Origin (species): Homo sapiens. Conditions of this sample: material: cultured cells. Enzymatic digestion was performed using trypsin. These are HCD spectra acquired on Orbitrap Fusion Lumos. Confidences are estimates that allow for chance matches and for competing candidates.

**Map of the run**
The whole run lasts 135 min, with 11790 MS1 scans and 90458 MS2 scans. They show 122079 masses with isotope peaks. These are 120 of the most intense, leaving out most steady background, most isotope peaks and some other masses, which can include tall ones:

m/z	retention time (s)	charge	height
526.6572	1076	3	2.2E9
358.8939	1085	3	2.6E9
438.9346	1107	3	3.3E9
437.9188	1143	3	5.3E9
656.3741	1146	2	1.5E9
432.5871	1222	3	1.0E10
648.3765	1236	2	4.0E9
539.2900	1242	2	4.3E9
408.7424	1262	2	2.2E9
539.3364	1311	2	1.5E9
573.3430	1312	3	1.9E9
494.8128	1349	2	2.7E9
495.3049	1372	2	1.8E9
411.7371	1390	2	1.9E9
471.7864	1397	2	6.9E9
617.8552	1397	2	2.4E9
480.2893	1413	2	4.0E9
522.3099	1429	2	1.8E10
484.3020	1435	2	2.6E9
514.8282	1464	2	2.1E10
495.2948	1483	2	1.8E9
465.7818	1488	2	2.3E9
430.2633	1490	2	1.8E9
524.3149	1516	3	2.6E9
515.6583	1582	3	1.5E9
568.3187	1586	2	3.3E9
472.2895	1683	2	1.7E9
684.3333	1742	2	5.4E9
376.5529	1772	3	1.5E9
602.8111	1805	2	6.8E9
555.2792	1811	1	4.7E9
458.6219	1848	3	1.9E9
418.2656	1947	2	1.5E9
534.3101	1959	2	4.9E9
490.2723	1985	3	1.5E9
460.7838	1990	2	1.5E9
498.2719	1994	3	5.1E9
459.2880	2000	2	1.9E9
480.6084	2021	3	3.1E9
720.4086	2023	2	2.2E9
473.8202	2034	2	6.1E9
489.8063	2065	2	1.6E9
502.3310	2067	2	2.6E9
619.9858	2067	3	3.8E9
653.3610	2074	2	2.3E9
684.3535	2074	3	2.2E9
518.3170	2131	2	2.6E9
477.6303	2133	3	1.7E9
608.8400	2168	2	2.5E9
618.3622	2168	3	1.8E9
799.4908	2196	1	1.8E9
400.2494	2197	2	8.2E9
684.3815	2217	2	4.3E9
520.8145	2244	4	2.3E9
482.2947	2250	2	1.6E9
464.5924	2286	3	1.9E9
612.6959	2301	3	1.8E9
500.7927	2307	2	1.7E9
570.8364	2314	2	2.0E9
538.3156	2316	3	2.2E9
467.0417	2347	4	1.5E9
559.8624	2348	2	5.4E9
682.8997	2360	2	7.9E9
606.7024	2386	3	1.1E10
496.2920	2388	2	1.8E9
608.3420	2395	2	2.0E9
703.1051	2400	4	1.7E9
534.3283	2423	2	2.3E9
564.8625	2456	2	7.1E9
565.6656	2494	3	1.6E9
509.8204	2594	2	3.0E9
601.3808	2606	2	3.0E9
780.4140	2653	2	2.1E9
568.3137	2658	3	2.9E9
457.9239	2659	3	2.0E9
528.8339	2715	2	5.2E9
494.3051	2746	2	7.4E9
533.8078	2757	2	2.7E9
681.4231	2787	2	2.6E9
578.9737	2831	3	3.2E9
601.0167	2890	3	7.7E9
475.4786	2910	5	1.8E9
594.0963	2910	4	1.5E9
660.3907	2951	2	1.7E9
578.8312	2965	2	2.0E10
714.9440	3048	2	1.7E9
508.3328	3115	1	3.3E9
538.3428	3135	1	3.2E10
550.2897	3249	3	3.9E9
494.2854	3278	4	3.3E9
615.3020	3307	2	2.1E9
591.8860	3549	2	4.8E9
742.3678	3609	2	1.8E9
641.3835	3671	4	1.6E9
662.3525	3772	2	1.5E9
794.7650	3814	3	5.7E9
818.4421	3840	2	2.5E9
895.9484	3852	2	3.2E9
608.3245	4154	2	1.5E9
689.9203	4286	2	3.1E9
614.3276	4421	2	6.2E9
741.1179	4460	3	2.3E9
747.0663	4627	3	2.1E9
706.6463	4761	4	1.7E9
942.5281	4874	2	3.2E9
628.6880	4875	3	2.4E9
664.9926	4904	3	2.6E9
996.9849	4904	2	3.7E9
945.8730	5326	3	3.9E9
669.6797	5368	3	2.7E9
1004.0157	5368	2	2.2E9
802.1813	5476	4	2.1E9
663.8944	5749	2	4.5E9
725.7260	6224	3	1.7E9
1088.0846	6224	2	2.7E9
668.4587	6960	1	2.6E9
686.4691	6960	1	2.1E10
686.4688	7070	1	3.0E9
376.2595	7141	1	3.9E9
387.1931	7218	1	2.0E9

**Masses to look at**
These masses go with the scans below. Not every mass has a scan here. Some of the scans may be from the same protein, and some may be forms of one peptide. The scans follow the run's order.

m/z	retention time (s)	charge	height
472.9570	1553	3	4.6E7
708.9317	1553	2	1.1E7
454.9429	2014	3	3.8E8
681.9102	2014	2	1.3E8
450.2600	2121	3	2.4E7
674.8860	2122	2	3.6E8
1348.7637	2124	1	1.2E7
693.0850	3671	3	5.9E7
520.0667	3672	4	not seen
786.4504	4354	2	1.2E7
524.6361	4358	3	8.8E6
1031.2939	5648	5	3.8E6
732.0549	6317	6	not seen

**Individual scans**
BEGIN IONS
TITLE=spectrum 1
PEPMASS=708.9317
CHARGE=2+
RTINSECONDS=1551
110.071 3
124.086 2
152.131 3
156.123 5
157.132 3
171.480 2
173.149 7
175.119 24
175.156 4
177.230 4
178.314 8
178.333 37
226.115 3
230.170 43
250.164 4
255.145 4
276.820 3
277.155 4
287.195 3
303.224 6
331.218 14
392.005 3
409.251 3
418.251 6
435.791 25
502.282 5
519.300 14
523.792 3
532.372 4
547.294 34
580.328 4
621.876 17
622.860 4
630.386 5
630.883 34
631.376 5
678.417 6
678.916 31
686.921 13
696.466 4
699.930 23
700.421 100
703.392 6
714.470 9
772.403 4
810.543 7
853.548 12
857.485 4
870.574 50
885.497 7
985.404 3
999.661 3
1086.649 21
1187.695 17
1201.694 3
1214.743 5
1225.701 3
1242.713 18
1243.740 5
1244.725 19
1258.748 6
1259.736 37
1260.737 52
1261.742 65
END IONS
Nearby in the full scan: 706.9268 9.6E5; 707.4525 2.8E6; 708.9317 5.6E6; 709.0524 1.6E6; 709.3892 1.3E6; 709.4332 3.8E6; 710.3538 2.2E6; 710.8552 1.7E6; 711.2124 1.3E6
Peaks accounted for: 175.12 y1, 532.37 y2, 870.57 y5, 435.79 y5^2, 1086.65 y7, 331.22 b1, 418.25 b2, 547.29 b3, 772.40 b5, 885.50 b6, 621.88 b7^2, 853.55 y5-NH3, 303.22 a1, 519.30 a3, 699.93 p-H2O^2, 700.42 p-NH3^2, 696.47 int. PQLK[+229.1629], 230.17 cleaved tag
Peptide matches:
* [+229.1629]-TSEPQLK[+229.1629]R [near certain]
From: Uncharacterized protein C11orf98 (C11orf98, E9PRG8)

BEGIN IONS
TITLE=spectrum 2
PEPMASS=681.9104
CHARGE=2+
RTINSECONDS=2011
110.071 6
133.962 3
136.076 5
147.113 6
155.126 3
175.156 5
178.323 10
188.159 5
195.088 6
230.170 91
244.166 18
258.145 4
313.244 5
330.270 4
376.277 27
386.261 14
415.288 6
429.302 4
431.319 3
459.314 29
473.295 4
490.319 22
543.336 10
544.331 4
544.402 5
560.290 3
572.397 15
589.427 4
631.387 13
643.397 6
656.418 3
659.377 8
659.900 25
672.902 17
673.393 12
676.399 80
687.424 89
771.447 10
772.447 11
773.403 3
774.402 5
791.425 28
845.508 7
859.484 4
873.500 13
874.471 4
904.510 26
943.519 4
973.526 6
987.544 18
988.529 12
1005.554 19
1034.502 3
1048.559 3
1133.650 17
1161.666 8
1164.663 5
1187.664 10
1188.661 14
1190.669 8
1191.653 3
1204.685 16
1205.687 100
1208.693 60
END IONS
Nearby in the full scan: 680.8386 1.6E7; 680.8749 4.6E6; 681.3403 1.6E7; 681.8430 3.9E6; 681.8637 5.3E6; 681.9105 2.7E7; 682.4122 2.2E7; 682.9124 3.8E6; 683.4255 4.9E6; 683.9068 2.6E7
Peaks accounted for: 376.28 y1, 490.32 y2, 676.40 y3, 791.43 y4, 904.51 y5, 631.39 y6^2, 459.31 b2, 572.40 b3, 687.42 b4, 873.50 b5, 987.54 b6, 473.30 y2-NH3, 659.38 y3-NH3, 774.40 y4-NH3, 431.32 a2, 544.40 a3, 845.51 a5, 672.90 p-H2O^2, 673.39 p-NH3^2, 230.17 cleaved tag
Peptide matches:
* TK[+229.1629]IDWNK[+229.1629] [near certain]
From: F-actin-capping protein subunit alpha-1 (CAPZA1, P52907) (or a close relative)

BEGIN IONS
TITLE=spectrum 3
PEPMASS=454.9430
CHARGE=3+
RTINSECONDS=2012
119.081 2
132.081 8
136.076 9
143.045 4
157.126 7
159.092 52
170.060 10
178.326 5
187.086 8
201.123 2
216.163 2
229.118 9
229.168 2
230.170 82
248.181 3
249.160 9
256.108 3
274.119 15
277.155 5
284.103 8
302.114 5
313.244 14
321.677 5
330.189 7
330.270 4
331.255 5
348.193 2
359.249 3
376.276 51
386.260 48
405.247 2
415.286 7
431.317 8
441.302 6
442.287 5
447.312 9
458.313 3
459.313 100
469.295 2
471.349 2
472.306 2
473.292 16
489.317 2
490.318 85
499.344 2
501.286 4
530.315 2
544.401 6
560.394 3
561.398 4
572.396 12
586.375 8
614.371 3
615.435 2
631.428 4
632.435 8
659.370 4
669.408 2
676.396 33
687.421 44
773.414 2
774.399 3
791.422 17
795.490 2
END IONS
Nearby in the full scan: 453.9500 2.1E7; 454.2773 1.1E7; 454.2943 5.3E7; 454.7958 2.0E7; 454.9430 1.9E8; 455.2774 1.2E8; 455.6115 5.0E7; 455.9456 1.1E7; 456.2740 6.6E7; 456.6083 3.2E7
Same neutral mass as scan 2, at another charge and at about the same time. Recurring here: that scan's b2, b3, b4, y1, y2, y3 and y4.
Peaks accounted for: 376.28 y1, 490.32 y2, 676.40 y3, 791.42 y4, 459.31 b2, 572.40 b3, 687.42 b4, 359.25 y1-NH3, 472.31 y2-H2O, 473.29 y2-NH3, 659.37 y3-NH3, 330.19 y3-NH3^2, 773.41 y4-H2O, 774.40 y4-NH3, 441.30 b2-H2O, 442.29 b2-NH3, 669.41 b4-H2O, 431.32 a2, 544.40 a3, 201.12 int. ID-CO, 229.12 int. ID, 274.12 int. DW-CO, 302.11 int. DW, 471.35 int. K[+229.1629]I, 586.38 int. K[+229.1629]ID, 159.09 imm. W, 230.17 cleaved tag
Peptide matches:
* TK[+229.1629]IDWNK[+229.1629] [near certain]
From: F-actin-capping protein subunit alpha-1 (CAPZA1, P52907) (or a close relative)

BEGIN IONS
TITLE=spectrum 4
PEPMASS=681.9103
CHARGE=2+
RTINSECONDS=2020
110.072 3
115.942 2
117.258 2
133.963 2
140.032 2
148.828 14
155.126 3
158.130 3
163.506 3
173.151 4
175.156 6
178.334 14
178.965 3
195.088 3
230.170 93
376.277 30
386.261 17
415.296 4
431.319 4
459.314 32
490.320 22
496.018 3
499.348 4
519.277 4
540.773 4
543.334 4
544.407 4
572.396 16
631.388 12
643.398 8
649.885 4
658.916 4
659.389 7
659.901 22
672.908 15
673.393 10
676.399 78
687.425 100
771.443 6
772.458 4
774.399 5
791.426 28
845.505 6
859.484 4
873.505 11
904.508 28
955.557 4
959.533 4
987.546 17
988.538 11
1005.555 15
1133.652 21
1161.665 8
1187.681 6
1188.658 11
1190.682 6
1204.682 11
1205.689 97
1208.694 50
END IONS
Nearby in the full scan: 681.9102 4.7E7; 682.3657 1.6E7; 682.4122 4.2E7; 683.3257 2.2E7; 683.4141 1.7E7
Same precursor as scan 2 and at about the same time. The peaks in common include scan 2's b5, b6, y1, y2, y3, y4, y5 and y6^2.
Peaks accounted for: 376.28 y1, 490.32 y2, 676.40 y3, 791.43 y4, 904.51 y5, 631.39 y6^2, 459.31 b2, 572.40 b3, 687.43 b4, 873.51 b5, 987.55 b6, 774.40 y4-NH3, 431.32 a2, 544.41 a3, 845.51 a5, 672.91 p-H2O^2, 673.39 p-NH3^2, 772.46 int. K[+229.1629]IDW, 230.17 cleaved tag
Peptide matches:
* TK[+229.1629]IDWNK[+229.1629] [near certain]
From: F-actin-capping protein subunit alpha-1 (CAPZA1, P52907) (or a close relative)

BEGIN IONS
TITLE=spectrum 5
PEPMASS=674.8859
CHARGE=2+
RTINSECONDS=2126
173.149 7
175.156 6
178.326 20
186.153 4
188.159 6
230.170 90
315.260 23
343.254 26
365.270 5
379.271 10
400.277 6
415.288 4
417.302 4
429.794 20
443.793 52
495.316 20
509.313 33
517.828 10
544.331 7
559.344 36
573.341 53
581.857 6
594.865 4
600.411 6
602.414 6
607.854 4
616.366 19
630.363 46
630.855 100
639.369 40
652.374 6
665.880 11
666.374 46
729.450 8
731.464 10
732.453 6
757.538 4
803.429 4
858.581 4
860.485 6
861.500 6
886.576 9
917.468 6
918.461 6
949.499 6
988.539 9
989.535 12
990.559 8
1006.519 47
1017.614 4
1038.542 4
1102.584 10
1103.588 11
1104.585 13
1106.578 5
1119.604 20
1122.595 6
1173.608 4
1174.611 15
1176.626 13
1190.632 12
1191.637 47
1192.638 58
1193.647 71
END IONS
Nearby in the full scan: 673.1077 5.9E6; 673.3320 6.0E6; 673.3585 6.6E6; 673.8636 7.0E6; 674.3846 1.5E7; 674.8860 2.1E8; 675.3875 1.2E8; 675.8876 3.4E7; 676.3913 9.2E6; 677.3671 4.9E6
Peaks accounted for: 949.50 y6, 1006.52 y7, 343.25 b1, 400.28 b2, 757.54 b3, 886.58 b4, 443.79 b4^2, 1017.61 b5, 509.31 b5^2, 573.34 b6^2, 630.36 b7^2, 315.26 a1, 858.58 a4, 665.88 p-H2O^2, 666.37 p-NH3^2, 544.33 int. GK[+229.1629]E, 230.17 cleaved tag
Peptide matches:
* [+229.1629]-IGK[+229.1629]EMQNA [near certain]
From: F-actin-capping protein subunit alpha-1 (CAPZA1, P52907) (or a close relative)

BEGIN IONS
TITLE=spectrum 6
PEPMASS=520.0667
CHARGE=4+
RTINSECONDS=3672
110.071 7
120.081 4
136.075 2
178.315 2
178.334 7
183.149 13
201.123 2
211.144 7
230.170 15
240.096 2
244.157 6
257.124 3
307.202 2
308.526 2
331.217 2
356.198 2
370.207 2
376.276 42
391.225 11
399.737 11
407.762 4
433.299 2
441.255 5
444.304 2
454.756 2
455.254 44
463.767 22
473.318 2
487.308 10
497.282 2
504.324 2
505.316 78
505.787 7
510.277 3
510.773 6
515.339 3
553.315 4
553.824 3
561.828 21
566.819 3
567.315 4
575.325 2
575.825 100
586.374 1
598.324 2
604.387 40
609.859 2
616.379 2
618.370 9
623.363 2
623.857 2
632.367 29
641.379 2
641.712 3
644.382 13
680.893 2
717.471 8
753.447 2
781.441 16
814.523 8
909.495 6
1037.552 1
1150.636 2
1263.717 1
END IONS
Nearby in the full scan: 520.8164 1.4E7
Peaks accounted for: 376.28 y1, 505.32 y2, 604.39 y3, 717.47 y4, 814.52 y5, 407.76 y5^2, 331.22 b1, 444.30 b2, 515.34 b3, 644.38 b4, 781.44 b5, 391.23 b5^2, 909.50 b6, 455.25 b6^2, 1037.55 b7, 1150.64 b8, 575.83 b8^2, 1263.72 b9, 632.37 b9^2, 680.89 b10^2, 487.31 y2-H2O, 244.16 y2-H2O^2, 586.37 y3-H2O, 510.28 b7-H2O^2, 510.77 b7-NH3^2, 566.82 b8-H2O^2, 567.32 b8-NH3^2, 623.36 b9-H2O^2, 623.86 b9-NH3^2, 753.45 a5, 183.15 int. IP-CO, 211.14 int. IP, 257.12 int. QQ, 370.21 int. QQL, 110.07 imm. H, 230.17 cleaved tag
Peptide matches:
* [+229.1629]-TLAEHQQLIPLVEK[+229.1629] [near certain]
From: Ubiquitin carboxyl-terminal hydrolase isozyme L5 (UCHL5, Q9Y5K5)

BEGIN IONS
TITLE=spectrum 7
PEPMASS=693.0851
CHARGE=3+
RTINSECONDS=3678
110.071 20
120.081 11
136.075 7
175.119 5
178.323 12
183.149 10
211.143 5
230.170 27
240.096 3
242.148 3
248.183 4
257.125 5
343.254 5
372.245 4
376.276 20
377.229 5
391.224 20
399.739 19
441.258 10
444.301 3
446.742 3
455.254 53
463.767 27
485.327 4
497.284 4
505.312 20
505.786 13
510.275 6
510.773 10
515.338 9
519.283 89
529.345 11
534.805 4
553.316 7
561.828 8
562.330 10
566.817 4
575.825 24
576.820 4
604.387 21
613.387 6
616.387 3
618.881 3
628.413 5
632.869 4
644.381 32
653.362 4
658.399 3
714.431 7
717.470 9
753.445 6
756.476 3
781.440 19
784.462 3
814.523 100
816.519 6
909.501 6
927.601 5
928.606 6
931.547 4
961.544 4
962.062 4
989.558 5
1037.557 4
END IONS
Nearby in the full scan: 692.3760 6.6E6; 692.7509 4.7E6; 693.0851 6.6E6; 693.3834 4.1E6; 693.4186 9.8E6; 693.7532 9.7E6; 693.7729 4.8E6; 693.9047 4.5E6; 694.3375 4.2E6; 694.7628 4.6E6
Same neutral mass as scan 6, in a different charge state and at about the same time. Recurring here: scan 6's b6, b6^2, b7, b8^2, y1, y3, y4 and y5.
Peaks accounted for: 376.28 y1, 604.39 y3, 717.47 y4, 814.52 y5, 927.60 y6, 444.30 b2, 515.34 b3, 644.38 b4, 781.44 b5, 391.22 b5^2, 909.50 b6, 455.25 b6^2, 1037.56 b7, 519.28 b7^2, 575.83 b8^2, 446.74 b6-NH3^2, 510.28 b7-H2O^2, 510.77 b7-NH3^2, 566.82 b8-H2O^2, 616.39 a4, 753.45 a5, 183.15 int. IP-CO, 211.14 int. IP, 242.15 int. QL, 257.13 int. QQ, 110.07 imm. H, 230.17 cleaved tag, 928.61 y6 isotope
Peptide matches:
* [+229.1629]-TLAEHQQLIPLVEK[+229.1629] [near certain]
From: Ubiquitin carboxyl-terminal hydrolase isozyme L5 (UCHL5, Q9Y5K5)

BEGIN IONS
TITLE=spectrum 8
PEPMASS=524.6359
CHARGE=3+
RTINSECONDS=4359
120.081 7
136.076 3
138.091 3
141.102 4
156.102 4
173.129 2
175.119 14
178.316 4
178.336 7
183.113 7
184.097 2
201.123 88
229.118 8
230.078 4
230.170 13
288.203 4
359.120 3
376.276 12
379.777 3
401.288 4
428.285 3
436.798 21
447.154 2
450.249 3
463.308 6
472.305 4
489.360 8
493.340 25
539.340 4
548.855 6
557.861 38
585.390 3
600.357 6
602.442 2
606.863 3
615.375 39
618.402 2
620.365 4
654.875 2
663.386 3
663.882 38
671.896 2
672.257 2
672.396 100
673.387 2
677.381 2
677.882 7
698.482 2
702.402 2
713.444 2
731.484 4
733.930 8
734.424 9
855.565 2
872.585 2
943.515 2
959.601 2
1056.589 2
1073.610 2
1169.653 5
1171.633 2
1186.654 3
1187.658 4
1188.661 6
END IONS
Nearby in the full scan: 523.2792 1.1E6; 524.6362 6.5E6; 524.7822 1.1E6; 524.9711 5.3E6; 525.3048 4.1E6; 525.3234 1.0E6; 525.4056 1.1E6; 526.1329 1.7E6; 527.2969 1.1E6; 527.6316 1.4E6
Peaks accounted for: 175.12 y1, 288.20 y2, 401.29 y3, 379.78 y4^2, 872.59 y5, 436.80 y5^2, 493.34 y6^2, 557.86 y7^2, 615.38 y8^2, 672.40 y9^2, 229.12 b2, 855.57 y5-NH3, 428.29 y5-NH3^2, 548.86 y7-H2O^2, 606.86 y8-NH3^2, 663.39 y9-H2O^2, 663.88 y9-NH3^2, 201.12 a2, 230.08 int. ND, 359.12 int. NDE, 472.31 int. NK[+229.1629], 585.39 int. INK[+229.1629], 698.48 int. INK[+229.1629]L, 230.17 cleaved tag
Peptide matches:
* DLNDEINK[+229.1629]LLR [near certain]
From: Pre-mRNA-splicing factor ISY1 homolog (ISY1, Q9ULR0)

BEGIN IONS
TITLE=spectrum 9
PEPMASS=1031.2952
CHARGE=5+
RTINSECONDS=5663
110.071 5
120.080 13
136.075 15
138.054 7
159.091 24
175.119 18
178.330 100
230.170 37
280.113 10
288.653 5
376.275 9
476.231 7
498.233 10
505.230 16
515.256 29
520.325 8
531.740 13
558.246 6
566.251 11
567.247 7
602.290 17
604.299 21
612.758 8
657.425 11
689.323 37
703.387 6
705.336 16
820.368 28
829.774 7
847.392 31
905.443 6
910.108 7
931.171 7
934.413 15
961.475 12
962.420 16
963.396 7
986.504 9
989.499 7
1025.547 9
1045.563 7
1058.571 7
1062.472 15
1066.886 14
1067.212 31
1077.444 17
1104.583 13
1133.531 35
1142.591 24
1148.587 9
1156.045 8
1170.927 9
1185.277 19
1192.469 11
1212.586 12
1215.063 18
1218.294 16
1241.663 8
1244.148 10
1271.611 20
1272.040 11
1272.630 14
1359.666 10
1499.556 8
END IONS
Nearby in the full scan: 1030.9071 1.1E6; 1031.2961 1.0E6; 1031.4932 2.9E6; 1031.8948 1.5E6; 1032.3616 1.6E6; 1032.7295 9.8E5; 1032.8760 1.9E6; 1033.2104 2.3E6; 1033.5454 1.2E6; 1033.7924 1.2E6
Peaks accounted for: 175.12 y1, 515.26 y4, 602.29 y5, 689.32 y6, 847.39 y8, 962.42 y9, 1077.44 y10, 1192.47 y11, 1499.56 y13, 1156.05 y18^2, 1212.59 y19^2, 505.23 b2, 604.30 b3, 705.34 b4, 820.37 b5, 934.41 b6, 1062.47 b7, 1133.53 b16^2, 1215.06 b17^2, 1271.61 b18^2, 1066.89 b21^3, 1104.58 b22^3, 1142.59 b23^3, 1185.28 b24^3, 1218.29 b25^3, 498.23 y4-NH3, 657.43 int. WLK[+229.1629], 703.39 int. DK[+229.1629]TE, 120.08 imm. F, 136.08 imm. Y, 159.09 imm. W, 230.17 cleaved tag, 1067.21 b21^3 isotope
Peptide matches:
* [+229.1629]-C[+57.0215]DVTDNQSEVADK[+229.1629]TEDYLWLK[+229.1629]LNQVC[+57.0215]FDDDGTSSPQDR isolated at M+1 [near certain]
From: Nuclear pore complex protein Nup93 (NUP93, Q8N1F7)

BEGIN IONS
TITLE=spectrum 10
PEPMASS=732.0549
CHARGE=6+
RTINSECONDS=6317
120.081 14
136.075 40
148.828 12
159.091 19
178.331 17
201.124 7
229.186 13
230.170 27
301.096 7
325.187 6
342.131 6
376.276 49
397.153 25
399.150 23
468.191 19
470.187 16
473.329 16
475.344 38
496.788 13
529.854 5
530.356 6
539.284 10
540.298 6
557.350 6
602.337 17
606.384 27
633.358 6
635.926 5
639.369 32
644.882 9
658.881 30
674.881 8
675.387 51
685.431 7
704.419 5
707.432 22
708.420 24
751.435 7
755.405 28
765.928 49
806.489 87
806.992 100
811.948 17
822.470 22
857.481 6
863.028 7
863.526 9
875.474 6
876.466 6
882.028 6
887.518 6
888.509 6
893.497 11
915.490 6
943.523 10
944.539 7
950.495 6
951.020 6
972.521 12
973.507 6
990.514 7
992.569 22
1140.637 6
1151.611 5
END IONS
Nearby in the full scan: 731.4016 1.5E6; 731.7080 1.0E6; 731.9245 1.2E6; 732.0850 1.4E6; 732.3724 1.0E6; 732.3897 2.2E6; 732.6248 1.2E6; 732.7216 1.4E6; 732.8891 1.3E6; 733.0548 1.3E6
Peaks accounted for: 376.28 y1, 475.34 y2, 606.38 y3, 707.43 y4, 557.35 b3, 751.44 b5, 992.57 b7, 496.79 b7^2, 602.34 b9^2, 658.88 b10^2, 708.42 b11^2, 765.93 b12^2, 822.47 b13^2, 972.52 b16-H2O^2, 325.19 int. PNL, 539.28 int. PNLVD, 159.09 imm. W, 230.17 cleaved tag
Peptide matches:
* [+229.1629]-IVN[+0.9840]GHLQPNLVDLC[+57.0215]ASVAELDDK[+229.1629]SISDMWTMVK[+229.1629] [very likely]
From: Nuclear pore complex protein Nup93 (NUP93, Q8N1F7)

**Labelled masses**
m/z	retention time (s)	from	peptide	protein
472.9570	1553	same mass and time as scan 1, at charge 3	[+229.1629]-TSEPQLK[+229.1629]R	C11orf98
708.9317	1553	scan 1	[+229.1629]-TSEPQLK[+229.1629]R	C11orf98
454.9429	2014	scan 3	TK[+229.1629]IDWNK[+229.1629]	CAPZA1 (or a close relative)
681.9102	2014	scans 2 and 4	TK[+229.1629]IDWNK[+229.1629]	CAPZA1 (or a close relative)
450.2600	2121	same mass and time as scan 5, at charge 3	[+229.1629]-IGK[+229.1629]EMQNA	CAPZA1 (or a close relative)
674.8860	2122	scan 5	[+229.1629]-IGK[+229.1629]EMQNA	CAPZA1 (or a close relative)
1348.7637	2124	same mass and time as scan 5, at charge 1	[+229.1629]-IGK[+229.1629]EMQNA	CAPZA1 (or a close relative)
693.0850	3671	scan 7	[+229.1629]-TLAEHQQLIPLVEK[+229.1629]	UCHL5
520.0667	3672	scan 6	[+229.1629]-TLAEHQQLIPLVEK[+229.1629]	UCHL5
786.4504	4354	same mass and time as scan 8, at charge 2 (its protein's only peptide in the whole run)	DLNDEINK[+229.1629]LLR	ISY1 (rests on one peptide)
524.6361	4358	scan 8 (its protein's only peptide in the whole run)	DLNDEINK[+229.1629]LLR	ISY1 (rests on one peptide)
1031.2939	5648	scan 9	[+229.1629]-C[+57.0215]DVTDNQSEVADK[+229.1629]TEDYLWLK[+229.1629]LNQVC[+57.0215]FDDDGTSSPQDR isolated at M+1	NUP93
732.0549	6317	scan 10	[+229.1629]-IVN[+0.9840]GHLQPNLVDLC[+57.0215]ASVAELDDK[+229.1629]SISDMWTMVK[+229.1629]	NUP93

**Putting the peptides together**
- Scans 2, 3, 4 and 5: 2 peptides of F-actin-capping protein subunit alpha-1 (CAPZA1, P52907). These scans cover residues 267-273 and 279-286 of its 286 residues. Each could also come from a close relative.
- Scans 9 and 10: 2 peptides of Nuclear pore complex protein Nup93 (NUP93, Q8N1F7). These scans cover residues 196-228 and 397-434 of its 819 residues.